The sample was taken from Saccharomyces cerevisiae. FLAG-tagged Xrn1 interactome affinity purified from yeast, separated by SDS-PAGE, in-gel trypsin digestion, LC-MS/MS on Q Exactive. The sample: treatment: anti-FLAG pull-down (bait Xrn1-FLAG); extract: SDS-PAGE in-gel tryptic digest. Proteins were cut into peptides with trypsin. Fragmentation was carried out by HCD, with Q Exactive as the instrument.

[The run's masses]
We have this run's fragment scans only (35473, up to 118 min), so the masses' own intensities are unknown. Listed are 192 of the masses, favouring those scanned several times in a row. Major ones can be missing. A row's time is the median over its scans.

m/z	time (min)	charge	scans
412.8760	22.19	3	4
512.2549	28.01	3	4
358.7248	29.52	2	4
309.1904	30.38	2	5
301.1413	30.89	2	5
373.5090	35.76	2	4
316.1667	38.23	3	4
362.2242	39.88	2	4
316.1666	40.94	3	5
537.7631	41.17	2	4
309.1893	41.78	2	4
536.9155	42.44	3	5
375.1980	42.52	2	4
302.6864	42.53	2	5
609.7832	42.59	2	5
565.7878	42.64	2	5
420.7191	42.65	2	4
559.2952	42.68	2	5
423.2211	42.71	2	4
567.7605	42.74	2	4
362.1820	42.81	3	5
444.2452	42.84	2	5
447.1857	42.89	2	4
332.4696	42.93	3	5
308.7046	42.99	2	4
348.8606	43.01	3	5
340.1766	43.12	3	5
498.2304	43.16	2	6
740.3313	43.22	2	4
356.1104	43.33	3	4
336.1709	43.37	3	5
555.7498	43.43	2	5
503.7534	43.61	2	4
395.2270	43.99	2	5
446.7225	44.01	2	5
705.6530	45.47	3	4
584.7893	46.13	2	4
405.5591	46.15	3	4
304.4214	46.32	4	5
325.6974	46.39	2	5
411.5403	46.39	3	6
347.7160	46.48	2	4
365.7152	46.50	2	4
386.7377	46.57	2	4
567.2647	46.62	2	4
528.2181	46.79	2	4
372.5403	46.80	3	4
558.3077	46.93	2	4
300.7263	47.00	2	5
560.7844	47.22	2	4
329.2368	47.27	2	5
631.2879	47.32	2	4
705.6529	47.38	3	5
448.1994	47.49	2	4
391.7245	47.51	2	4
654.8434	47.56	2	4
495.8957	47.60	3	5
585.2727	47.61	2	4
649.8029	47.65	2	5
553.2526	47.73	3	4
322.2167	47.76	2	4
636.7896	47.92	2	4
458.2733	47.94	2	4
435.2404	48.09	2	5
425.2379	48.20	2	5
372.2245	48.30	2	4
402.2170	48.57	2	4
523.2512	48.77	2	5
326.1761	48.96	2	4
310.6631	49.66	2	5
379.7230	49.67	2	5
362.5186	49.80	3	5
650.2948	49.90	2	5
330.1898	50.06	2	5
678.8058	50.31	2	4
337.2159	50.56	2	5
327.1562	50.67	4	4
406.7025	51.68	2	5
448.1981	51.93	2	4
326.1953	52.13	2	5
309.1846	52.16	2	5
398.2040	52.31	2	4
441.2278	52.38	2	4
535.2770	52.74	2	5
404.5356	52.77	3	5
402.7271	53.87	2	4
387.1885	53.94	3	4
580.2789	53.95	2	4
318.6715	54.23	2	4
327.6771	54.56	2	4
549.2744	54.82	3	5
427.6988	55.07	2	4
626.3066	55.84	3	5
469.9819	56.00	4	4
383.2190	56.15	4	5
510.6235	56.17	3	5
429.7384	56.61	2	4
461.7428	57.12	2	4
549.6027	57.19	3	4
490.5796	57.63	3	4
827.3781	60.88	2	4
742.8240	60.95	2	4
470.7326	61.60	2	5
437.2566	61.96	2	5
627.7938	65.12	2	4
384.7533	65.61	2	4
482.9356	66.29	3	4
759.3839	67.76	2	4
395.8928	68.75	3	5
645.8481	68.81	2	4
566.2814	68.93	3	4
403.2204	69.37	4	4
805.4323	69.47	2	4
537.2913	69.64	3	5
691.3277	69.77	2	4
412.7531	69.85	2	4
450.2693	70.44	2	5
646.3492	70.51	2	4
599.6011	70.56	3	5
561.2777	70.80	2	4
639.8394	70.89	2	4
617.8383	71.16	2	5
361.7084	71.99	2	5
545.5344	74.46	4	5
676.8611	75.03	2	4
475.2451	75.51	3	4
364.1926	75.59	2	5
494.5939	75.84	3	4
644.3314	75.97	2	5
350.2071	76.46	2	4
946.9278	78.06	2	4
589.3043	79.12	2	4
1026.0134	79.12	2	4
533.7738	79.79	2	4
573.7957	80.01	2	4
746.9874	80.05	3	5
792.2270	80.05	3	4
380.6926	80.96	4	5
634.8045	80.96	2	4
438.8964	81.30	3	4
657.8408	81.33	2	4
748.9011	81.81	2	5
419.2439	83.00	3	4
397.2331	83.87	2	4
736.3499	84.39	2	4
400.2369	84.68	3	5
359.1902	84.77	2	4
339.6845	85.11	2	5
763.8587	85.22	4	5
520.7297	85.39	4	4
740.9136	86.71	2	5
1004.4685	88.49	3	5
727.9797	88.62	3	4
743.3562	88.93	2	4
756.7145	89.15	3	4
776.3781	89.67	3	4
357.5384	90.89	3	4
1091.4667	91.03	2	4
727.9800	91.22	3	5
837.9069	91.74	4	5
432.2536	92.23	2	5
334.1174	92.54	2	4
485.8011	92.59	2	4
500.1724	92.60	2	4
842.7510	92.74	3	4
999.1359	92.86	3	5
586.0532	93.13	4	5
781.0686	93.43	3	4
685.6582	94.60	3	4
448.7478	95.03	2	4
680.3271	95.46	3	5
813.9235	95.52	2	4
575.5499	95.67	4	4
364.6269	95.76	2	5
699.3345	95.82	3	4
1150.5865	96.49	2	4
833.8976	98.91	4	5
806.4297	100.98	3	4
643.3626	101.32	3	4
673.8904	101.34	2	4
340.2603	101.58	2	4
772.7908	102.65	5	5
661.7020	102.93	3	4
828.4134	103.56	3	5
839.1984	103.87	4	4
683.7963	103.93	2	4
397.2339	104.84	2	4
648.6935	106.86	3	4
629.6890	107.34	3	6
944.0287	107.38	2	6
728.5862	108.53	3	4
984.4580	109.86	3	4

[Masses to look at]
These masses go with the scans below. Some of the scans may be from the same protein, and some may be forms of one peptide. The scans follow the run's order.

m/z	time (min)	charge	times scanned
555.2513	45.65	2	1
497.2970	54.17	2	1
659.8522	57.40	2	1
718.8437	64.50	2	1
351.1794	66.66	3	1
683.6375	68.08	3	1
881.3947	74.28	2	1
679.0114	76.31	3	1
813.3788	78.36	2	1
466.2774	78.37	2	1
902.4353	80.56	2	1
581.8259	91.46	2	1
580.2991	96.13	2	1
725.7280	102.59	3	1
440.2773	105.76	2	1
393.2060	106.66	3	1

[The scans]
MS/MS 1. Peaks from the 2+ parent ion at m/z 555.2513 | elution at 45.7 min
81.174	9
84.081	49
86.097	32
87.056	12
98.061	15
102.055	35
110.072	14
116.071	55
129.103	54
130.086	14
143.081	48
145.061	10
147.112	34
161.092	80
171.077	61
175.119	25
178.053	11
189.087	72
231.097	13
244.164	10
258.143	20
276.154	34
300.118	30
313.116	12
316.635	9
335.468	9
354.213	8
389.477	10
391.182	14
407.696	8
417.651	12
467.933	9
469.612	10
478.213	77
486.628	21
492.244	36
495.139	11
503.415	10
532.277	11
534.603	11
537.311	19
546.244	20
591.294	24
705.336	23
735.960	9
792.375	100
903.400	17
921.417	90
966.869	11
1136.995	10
ID: STESNISDEK (high, 99%)
Annotation: 84.08: K-NH3 immonium; 86.10: L/I immonium; 87.06: N immonium; 102.06: E immonium; 129.10: y1-H2O; 130.09: y1-NH3; 147.11: y1; 161.09: a2; 171.08: b2-H2O; 189.09: b2; 231.10: internal TE; 258.14: y2-H2O; 276.15: y2; 300.12: b3-H2O; 391.18: y3; 478.21: y4; 546.24: precursor-H2O 2+; 591.29: y5; 705.34: y6; 792.38: y7; 903.40: y8-H2O; 921.42: y8

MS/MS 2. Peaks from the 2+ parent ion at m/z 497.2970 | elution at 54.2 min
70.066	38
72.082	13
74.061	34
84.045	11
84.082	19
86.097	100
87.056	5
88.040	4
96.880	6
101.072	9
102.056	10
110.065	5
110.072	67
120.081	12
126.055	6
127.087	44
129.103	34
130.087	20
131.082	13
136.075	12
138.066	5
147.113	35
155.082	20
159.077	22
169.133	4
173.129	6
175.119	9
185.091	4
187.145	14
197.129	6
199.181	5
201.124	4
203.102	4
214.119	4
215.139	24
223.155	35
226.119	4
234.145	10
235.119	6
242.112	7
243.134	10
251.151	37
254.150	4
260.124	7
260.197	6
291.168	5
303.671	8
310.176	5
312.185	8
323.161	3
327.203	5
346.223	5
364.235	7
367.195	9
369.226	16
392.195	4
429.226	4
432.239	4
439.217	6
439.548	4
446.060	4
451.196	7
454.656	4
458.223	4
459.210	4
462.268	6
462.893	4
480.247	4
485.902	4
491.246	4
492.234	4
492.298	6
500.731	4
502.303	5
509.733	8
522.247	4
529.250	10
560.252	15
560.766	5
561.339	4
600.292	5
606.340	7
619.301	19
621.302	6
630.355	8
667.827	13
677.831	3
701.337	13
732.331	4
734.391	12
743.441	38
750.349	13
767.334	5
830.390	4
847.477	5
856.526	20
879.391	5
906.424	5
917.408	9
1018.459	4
ID: HLIQNQIK (high, 99%)
Annotation: 84.05: Q-NH3 immonium; 84.08: K-NH3 immonium; 86.10: L/I immonium; 87.06: N immonium; 101.07: Q immonium; 110.07: H immonium; 129.10: y1-H2O; 130.09: y1-NH3; 147.11: y1; 223.16: a2; 251.15: b2; 260.20: y2; 303.67: b5 2+; 346.22: b3-H2O; 364.24: b3; 492.30: b4; 502.30: y4; 606.34: b5; 630.36: y5; 734.39: b6; 743.44: y6; 847.48: b7; 856.53: y7
Another precursor seems to contribute: IEEGIC[+57.0215]SGK, 2+, precursor 496.74. Ions: 243.13: b2; 291.17: y3; 451.20: y4; 621.30: y6; 750.35: y7; 879.39: y8

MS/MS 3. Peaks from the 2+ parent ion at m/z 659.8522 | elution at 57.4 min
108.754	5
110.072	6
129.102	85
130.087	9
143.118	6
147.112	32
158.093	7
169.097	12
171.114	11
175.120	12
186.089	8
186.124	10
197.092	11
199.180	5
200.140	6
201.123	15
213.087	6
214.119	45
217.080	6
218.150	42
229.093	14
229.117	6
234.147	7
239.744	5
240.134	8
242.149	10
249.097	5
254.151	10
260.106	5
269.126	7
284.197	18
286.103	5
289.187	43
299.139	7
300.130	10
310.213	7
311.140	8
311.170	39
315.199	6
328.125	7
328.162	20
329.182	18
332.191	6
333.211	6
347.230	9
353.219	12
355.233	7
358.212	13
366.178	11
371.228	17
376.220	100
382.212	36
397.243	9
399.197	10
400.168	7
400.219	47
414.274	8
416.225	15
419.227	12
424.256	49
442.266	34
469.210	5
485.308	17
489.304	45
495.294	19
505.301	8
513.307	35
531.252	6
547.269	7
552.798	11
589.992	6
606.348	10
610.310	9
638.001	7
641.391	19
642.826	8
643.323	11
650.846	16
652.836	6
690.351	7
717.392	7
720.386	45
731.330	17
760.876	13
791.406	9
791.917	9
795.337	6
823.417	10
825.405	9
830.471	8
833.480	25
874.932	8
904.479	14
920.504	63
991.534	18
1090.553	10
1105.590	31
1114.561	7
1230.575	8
ID: VNNASINTSATVK (high, 99%)
Annotation: 129.10: y1-H2O; 130.09: y1-NH3; 147.11: y1; 186.12: a2; 197.09: b2-NH3; 214.12: b2; 300.13: internal NNA; 311.14: b3-NH3; 311.17: internal INT-H2O; 328.16: b3; 329.18: internal INT; 347.23: y3; 399.20: b4; 469.21: b5-NH3; 505.30: y5; 606.35: y6; 610.31: y12 2+; 650.85: precursor-H2O 2+; 720.39: y7; 833.48: y8; 920.50: y9; 991.53: y10; 1105.59: y11

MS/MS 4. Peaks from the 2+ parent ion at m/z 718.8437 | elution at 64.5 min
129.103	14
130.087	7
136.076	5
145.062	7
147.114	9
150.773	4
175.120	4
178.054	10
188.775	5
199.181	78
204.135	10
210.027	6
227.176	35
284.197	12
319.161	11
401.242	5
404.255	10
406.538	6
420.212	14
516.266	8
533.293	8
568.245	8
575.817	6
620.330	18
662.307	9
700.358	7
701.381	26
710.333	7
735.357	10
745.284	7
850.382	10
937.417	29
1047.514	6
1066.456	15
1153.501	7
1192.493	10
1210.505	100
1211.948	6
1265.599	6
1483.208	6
ID: LLGSESDDSEGSIK (high, 99%)
Annotation: 129.10: y1-H2O; 130.09: y1-NH3; 145.06: internal GS; 147.11: y1; 199.18: a2; 227.18: b2; 284.20: b3; 404.26: y4; 516.27: y5-NH3; 533.29: y5; 568.25: y11-H2O 2+; 620.33: y6; 662.31: y13 2+; 710.33: precursor-NH3 2+; 735.36: y7; 850.38: y8; 937.42: y9; 1066.46: y10; 1153.50: y11; 1192.49: y12-H2O; 1210.51: y12

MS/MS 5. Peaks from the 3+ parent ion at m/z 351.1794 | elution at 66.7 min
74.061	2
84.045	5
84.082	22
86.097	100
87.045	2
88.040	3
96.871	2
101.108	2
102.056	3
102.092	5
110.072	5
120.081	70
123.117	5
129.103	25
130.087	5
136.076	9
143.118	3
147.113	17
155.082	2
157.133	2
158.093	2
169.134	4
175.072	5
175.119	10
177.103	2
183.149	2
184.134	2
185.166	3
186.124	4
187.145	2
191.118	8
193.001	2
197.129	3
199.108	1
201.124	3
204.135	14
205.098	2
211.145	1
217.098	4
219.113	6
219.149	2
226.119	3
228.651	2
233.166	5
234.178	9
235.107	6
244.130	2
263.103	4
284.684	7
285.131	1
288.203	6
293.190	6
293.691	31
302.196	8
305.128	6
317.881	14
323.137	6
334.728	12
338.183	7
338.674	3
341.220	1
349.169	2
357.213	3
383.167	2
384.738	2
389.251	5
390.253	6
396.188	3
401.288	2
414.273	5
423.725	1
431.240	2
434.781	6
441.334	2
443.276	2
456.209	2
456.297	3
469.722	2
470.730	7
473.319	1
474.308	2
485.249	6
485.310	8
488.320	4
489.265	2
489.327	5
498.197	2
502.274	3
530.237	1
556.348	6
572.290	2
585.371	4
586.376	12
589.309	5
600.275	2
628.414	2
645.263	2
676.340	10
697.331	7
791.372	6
ID: IFDSSAHFK (high, 99%)
Annotation: 74.06: y1 2+; 84.08: K-NH3 immonium; 86.10: L/I immonium; 88.04: D immonium; 101.11: K immonium; 110.07: H immonium; 120.08: F immonium; 129.10: y1-H2O; 130.09: y1-NH3; 147.11: y1; 226.12: y6 3+; 233.17: a2; 338.67: y6 2+; 383.17: internal SSAH; 396.19: y7 2+; 431.24: y3; 469.72: y8 2+; 485.25: y4-NH3; 502.27: y4; 589.31: y5; 676.34: y6; 791.37: y7

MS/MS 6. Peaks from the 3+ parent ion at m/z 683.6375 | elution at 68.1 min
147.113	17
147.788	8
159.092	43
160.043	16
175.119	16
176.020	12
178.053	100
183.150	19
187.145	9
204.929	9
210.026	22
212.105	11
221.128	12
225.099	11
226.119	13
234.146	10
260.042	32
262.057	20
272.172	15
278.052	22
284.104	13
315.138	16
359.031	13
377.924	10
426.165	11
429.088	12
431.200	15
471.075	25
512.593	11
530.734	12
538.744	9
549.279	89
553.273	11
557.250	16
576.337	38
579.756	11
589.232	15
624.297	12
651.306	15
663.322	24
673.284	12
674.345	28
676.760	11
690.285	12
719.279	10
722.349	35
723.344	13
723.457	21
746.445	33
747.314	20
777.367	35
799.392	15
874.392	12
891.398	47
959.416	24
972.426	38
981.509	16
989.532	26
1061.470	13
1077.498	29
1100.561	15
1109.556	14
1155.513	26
ID: YSSHNTGPQWNNNPYNR (high, 99%)
Annotation: 159.09: W immonium; 175.12: y1; 530.73: y8-NH3 2+; 549.28: y4; 579.76: b10 2+; 589.23: b5; 663.32: y5; 690.29: b6; 747.31: b7; 777.37: y6; 874.39: y7-NH3; 891.40: y7; 972.43: b9; 1077.50: y8

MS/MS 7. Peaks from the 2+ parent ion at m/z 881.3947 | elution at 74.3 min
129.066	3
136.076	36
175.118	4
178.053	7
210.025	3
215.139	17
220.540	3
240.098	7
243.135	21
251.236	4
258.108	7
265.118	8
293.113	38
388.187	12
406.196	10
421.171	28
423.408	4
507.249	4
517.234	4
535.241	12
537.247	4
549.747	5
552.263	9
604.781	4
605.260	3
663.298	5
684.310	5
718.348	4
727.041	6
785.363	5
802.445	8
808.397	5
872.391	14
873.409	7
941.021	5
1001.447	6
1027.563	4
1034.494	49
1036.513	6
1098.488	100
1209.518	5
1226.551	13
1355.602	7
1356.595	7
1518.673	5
ID: no confident match

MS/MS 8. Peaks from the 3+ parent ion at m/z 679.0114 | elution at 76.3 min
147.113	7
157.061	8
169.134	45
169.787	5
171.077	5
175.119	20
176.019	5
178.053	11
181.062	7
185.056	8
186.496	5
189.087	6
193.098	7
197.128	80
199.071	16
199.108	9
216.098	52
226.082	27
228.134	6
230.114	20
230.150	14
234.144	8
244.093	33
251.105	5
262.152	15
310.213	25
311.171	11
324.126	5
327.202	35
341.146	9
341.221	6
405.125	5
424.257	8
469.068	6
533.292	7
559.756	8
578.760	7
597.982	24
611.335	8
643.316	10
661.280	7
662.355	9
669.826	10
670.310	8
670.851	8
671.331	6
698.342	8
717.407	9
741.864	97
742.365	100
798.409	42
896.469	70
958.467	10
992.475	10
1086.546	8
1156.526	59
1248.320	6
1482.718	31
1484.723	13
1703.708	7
ID: NEPVIPTKPSSSQWSYSK (high, 99%)
Annotation: 147.11: y1; 169.13: internal PV-CO; 197.13: internal PV; 199.11: y3 2+; 216.10: a2; 226.08: b2-H2O; 230.15: internal TK; 234.14: y2; 244.09: b2; 310.21: internal PVI; 327.20: internal PTK; 341.15: b3; 424.26: internal PTKP; 578.76: y10 2+; 597.98: y16 3+; 741.86: y13 2+; 742.37: y13 2+ M+1; 798.41: y14 2+; 896.47: y16 2+; 1156.53: y10; 1482.72: y13

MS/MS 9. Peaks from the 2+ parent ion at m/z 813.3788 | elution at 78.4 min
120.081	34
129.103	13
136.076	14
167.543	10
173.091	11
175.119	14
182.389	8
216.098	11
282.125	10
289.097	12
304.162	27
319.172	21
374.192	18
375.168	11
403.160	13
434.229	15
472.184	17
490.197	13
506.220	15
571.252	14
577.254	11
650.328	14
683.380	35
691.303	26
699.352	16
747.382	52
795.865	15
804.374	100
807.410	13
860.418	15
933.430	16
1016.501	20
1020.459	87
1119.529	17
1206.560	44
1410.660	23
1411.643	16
ID: QSGFSVSEINASDER (high, 99%)
Annotation: 120.08: F immonium; 175.12: y1; 216.10: b2; 304.16: y2; 403.16: b4-NH3; 490.20: b5-NH3; 506.22: y4; 577.25: y5; 691.30: y6; 933.43: y8; 1020.46: y9; 1119.53: y10; 1206.56: y11; 1410.66: y13

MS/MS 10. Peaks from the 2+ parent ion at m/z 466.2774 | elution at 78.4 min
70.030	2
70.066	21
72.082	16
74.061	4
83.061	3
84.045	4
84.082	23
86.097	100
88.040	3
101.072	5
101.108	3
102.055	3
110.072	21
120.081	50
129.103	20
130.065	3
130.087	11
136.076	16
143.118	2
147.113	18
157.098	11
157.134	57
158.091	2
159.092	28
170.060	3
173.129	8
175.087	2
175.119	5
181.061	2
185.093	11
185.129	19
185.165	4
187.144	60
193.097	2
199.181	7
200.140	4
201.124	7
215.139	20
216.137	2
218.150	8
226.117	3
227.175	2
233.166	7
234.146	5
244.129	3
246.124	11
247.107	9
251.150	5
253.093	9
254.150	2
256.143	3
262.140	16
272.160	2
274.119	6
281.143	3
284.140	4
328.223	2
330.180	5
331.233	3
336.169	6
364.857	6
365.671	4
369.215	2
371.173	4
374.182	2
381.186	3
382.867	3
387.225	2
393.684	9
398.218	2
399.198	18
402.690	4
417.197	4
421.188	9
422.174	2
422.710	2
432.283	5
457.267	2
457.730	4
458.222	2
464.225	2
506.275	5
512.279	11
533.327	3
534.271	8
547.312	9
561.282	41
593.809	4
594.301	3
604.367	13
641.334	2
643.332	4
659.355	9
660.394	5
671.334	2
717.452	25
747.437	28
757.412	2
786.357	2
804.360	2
ID: ALSIDTIAK (high, 99%)
Annotation: 74.06: T immonium; 84.08: K-NH3 immonium; 86.10: L/I immonium; 88.04: D immonium; 101.11: K immonium; 129.10: y1-H2O; 130.09: y1-NH3; 147.11: y1; 157.13: a2; 185.13: b2; 200.14: y2-H2O; 201.12: y2-NH3; 218.15: y2; 254.15: b3-H2O; 272.16: b3; 331.23: y3; 417.20: internal SIDT; 432.28: y4; 457.27: precursor-H2O 2+; 547.31: y5; 660.39: y6

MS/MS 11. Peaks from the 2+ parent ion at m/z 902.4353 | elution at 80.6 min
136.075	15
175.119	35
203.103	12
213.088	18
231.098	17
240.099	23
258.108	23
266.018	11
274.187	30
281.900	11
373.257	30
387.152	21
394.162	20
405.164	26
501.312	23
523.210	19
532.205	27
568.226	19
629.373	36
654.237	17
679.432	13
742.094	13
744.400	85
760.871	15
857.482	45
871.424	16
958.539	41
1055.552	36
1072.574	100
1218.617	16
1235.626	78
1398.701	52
ID: no peptide assigned

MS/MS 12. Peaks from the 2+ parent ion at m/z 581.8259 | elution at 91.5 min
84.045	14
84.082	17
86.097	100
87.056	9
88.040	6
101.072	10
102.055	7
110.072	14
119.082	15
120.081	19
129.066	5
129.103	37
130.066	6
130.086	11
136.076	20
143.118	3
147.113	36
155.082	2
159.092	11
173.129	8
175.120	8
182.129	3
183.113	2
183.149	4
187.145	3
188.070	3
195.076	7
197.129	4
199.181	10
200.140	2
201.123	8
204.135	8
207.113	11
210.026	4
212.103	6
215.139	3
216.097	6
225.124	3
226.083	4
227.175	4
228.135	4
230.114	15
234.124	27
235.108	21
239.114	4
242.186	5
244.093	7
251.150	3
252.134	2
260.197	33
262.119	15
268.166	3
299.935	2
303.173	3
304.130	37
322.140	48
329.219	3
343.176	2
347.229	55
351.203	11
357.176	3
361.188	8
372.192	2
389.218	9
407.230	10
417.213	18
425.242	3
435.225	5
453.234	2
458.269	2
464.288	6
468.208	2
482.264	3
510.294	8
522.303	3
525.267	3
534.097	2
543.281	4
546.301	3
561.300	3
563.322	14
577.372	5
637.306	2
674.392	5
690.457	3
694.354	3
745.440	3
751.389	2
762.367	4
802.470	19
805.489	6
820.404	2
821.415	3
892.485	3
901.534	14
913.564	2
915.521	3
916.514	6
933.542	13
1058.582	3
ID: TQQDILLFGK (high, 99%)
Annotation: 84.05: Q-NH3 immonium; 84.08: K-NH3 immonium; 86.10: L/I immonium; 88.04: D immonium; 101.07: Q immonium; 120.08: F immonium; 129.10: y1-H2O; 130.09: y1-NH3; 147.11: y1; 204.14: y2; 212.10: b2-H2O; 230.11: b2; 351.20: y3; 357.18: internal QDI; 458.27: y8-H2O 2+; 464.29: y4; 522.30: y9-H2O 2+; 577.37: y5; 690.46: y6; 805.49: y7; 916.51: y8-NH3; 933.54: y8

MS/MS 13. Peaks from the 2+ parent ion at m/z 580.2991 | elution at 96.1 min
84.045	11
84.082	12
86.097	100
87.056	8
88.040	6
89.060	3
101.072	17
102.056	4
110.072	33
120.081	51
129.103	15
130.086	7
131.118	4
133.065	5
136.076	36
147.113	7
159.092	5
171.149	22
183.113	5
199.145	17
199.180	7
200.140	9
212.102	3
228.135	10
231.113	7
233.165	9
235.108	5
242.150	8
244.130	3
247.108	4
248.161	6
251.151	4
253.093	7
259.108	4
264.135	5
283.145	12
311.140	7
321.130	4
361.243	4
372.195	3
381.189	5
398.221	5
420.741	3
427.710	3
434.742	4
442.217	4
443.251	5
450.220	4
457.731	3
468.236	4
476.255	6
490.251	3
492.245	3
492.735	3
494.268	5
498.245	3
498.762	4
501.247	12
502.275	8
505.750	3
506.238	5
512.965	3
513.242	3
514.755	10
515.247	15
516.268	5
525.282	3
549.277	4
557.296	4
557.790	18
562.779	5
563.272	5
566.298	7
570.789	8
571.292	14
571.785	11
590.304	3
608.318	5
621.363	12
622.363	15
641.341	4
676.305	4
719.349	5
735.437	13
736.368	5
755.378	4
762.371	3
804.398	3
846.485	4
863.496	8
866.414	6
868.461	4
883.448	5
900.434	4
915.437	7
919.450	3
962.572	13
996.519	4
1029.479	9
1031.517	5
ID: QFDFPYITK isolated at M+1 (very low, 20%); alternatively KWM[+15.9949]KEFFK (very low, 15%)
Different peptides fit this precursor.
Annotation (best match): 84.05: Q-NH3 immonium; 84.08: K-NH3 immonium; 86.10: L/I immonium; 88.04: D immonium; 101.07: a1; 120.08: F immonium; 129.10: y1-H2O; 130.09: y1-NH3; 136.08: Y immonium; 147.11: y1; 248.16: y2; 259.11: b2-NH3; 361.24: y3; 570.79: precursor-H2O 2+; 571.29: precursor-H2O 2+ M+1; 621.36: y5; 622.36: y5 M+1; 883.45: y7

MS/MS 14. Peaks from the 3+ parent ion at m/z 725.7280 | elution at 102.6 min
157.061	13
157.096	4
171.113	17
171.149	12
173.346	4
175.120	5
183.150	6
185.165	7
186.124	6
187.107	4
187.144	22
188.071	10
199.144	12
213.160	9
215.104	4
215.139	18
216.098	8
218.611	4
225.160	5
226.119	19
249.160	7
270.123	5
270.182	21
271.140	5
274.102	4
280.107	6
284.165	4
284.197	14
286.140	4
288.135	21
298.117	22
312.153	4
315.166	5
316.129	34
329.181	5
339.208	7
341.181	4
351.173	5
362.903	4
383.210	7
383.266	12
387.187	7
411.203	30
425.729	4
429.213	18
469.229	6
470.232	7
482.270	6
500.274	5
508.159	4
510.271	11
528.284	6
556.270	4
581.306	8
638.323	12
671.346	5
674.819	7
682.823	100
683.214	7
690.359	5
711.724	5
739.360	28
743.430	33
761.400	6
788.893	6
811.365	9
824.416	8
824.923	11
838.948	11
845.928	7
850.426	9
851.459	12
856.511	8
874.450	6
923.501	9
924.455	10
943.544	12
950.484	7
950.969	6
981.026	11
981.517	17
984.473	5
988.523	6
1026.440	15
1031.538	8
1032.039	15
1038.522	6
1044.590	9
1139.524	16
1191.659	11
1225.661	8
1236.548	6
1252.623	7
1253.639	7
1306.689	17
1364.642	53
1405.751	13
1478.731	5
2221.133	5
ID: ITDGLGNVVDFTSLPEELKK (fairly high, 90%)
Annotation: 187.14: a2; 215.14: b2; 312.15: b3-H2O; 387.19: b4; 500.27: b5; 743.43: y6; 851.46: b9-H2O; 856.51: y7; 923.50: y17 2+; 943.54: y8; 981.03: y18 2+; 1031.54: y19 2+; 1032.04: y19 2+ M+1; 1044.59: y9; 1191.66: y10; 1306.69: y11; 1405.75: y12

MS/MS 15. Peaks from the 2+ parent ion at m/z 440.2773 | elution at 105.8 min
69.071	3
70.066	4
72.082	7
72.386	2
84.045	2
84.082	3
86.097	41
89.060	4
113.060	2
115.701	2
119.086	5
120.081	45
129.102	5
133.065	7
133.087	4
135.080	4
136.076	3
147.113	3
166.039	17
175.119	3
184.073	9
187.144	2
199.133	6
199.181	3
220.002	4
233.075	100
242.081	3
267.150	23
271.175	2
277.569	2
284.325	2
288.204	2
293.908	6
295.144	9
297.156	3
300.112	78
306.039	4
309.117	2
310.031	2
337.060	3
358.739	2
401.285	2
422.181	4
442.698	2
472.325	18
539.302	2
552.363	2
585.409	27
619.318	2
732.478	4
ID: FFIALLR (high, 99%)
Annotation: 86.10: L/I immonium; 120.08: F immonium; 175.12: y1; 267.15: a2; 271.18: y2-NH3; 288.20: y2; 295.14: b2; 401.29: y3; 472.33: y4; 585.41: y5; 732.48: y6

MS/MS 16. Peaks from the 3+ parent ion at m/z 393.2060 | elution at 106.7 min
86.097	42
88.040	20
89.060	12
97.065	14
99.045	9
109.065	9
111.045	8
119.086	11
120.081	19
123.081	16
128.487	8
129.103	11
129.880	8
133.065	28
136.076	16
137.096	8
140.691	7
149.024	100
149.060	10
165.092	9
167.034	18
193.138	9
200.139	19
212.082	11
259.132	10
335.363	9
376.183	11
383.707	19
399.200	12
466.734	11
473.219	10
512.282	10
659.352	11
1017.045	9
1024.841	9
ID: unknown

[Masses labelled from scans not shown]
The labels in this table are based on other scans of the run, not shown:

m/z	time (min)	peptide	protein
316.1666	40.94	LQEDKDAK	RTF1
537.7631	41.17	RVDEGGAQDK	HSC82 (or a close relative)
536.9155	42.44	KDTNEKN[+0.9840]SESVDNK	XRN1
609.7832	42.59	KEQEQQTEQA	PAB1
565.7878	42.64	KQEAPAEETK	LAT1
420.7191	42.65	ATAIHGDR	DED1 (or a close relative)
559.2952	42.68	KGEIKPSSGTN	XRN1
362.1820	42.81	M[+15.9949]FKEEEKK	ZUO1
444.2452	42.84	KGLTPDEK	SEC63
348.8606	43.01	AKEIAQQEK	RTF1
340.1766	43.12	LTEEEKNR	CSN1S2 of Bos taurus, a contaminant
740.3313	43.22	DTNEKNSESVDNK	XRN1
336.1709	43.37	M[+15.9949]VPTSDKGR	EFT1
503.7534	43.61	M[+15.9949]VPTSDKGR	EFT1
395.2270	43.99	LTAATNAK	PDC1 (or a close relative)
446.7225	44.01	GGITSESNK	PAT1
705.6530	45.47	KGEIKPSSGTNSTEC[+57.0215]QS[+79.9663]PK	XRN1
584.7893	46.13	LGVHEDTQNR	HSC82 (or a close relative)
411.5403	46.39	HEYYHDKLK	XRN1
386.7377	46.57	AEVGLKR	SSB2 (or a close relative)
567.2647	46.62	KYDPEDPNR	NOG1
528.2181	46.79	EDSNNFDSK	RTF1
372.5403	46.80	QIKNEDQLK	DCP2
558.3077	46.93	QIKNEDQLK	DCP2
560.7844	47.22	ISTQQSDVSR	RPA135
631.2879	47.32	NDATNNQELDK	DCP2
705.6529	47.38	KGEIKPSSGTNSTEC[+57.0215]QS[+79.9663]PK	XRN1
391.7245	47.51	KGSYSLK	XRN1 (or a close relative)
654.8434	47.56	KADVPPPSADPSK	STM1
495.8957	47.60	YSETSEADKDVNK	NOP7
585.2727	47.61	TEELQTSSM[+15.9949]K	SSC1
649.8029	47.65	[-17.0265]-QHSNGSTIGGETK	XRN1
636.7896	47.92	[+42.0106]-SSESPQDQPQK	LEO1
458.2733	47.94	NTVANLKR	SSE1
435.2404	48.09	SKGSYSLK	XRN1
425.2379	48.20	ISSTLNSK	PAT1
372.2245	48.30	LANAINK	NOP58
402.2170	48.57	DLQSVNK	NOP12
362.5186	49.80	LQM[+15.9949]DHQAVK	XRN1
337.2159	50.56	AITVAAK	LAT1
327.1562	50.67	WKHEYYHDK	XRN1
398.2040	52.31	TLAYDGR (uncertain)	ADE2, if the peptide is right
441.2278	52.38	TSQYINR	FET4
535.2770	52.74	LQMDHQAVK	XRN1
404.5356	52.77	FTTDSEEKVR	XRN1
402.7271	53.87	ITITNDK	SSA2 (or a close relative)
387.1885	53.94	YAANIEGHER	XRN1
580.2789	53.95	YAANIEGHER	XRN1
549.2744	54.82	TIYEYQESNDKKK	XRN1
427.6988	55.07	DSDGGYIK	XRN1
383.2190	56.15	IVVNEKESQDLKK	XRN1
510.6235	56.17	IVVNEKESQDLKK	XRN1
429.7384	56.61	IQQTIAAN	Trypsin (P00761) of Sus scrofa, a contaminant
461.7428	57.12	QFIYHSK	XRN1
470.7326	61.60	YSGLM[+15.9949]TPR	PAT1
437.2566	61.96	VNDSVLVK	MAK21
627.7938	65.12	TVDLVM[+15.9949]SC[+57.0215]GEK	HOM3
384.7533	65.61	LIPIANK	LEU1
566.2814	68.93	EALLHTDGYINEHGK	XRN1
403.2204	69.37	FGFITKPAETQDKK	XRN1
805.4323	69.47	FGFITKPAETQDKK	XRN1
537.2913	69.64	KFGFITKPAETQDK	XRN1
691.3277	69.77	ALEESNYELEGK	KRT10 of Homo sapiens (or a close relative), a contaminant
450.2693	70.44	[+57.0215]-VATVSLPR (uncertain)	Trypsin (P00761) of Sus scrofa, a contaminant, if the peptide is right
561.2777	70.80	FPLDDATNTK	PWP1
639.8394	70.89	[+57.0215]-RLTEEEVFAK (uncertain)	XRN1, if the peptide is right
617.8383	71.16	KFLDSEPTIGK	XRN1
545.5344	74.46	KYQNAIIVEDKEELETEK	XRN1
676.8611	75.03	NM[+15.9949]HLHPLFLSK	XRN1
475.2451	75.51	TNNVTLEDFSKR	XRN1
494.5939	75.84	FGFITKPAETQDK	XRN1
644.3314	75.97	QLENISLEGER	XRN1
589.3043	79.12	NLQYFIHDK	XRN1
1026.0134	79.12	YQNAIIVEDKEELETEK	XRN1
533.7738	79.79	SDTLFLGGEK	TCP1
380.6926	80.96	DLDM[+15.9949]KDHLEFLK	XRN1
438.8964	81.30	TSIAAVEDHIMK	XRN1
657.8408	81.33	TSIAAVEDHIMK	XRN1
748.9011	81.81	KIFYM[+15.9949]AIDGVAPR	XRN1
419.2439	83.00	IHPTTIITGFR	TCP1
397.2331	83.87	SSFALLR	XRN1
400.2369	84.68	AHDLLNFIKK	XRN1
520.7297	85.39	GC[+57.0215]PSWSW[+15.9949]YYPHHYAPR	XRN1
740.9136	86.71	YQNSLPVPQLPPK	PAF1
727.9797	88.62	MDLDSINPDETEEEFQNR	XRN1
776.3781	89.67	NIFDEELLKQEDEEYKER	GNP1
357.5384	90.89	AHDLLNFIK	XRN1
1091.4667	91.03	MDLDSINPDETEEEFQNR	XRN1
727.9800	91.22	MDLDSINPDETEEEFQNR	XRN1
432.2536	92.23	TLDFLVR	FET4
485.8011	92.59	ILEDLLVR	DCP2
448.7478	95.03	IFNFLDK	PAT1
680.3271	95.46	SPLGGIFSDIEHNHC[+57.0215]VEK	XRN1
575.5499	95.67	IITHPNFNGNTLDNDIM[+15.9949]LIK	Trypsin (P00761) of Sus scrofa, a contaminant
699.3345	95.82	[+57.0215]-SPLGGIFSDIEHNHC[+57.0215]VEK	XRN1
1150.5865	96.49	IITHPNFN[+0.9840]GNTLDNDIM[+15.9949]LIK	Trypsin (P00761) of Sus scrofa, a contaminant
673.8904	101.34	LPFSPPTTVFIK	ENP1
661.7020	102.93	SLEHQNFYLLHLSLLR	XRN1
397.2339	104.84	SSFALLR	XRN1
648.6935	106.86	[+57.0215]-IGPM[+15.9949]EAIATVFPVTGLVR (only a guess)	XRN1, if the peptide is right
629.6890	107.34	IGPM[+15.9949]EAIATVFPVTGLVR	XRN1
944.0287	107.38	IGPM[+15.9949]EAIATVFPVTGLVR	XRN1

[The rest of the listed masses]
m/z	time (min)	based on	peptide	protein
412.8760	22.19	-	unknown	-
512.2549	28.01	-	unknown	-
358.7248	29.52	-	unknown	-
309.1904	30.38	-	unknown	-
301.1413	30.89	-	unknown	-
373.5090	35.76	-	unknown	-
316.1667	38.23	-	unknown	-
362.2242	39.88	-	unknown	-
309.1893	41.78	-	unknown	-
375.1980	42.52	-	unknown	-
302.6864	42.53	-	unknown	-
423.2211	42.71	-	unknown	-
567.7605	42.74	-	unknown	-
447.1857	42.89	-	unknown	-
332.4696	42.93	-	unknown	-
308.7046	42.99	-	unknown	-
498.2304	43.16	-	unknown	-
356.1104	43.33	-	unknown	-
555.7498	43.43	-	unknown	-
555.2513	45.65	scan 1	STESNISDEK	POM152
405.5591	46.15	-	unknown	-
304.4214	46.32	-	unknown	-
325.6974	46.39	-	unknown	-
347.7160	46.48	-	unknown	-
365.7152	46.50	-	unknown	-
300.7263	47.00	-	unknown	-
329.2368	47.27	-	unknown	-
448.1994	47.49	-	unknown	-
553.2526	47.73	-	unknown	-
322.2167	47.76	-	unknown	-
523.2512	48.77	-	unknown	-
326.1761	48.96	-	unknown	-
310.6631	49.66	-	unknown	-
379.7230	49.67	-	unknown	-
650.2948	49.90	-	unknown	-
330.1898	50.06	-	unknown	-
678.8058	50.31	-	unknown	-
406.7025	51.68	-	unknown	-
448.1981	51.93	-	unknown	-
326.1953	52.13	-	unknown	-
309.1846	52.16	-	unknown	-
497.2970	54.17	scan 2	HLIQNQIK	THO2
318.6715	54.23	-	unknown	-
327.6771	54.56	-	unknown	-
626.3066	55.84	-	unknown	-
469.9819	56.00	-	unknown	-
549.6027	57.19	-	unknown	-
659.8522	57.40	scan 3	VNNASINTSATVK	ECM29
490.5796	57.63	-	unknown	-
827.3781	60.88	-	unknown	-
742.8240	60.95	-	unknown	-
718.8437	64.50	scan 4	LLGSESDDSEGSIK	ECM29
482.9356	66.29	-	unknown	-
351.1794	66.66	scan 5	IFDSSAHFK	POM152
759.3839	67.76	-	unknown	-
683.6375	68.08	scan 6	YSSHNTGPQWNNNPYNR	MUD2
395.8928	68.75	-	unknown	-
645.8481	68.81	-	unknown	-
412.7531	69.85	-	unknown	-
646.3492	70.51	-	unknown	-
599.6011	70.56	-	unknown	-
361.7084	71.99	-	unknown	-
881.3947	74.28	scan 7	unknown	-
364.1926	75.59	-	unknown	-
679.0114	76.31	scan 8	NEPVIPTKPSSSQWSYSK	THO2
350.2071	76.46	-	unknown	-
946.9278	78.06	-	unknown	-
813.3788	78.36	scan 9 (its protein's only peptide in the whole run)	QSGFSVSEINASDER	CTF18 (rests on one peptide)
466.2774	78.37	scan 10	ALSIDTIAK	THO2
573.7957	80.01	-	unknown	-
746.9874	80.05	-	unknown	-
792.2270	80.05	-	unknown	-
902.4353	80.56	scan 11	unknown	-
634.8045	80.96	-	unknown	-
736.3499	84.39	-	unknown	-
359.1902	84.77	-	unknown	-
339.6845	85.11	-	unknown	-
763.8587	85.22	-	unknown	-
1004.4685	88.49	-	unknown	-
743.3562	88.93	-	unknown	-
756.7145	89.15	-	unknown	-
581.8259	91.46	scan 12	TQQDILLFGK	THO2
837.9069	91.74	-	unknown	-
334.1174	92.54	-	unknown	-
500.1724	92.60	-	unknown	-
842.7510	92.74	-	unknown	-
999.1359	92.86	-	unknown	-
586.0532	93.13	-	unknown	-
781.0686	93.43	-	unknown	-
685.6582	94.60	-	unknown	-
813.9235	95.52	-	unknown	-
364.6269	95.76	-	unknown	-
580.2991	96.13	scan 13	QFDFPYITK isolated at M+1 (only a guess)	-
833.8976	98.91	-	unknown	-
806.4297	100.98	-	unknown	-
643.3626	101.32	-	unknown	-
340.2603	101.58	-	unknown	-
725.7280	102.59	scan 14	ITDGLGNVVDFTSLPEELKK	POM152
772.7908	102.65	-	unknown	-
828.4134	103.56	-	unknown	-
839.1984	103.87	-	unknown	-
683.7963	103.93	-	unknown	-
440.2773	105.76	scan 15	FFIALLR	THO2
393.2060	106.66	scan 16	unknown	-
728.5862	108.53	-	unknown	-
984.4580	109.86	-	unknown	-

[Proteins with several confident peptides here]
- Scans 1, 5 and 14: 3 peptides of Nucleoporin POM152 (POM152, P39685). These scans cover residues 63-72, 229-237 and 484-503 of its 1337 residues.
- Scans 2, 8, 10, 12 and 15: 5 peptides of THO complex subunit 2 (THO2, P53552). These scans cover residues 241-247, 395-404, 645-653, 984-991 and 1280-1297 of its 1597 residues.
- Scans 3 and 4: 2 peptides of Proteasome component ECM29 (ECM29, P38737). These scans cover residues 563-575 and 1684-1697 of its 1868 residues.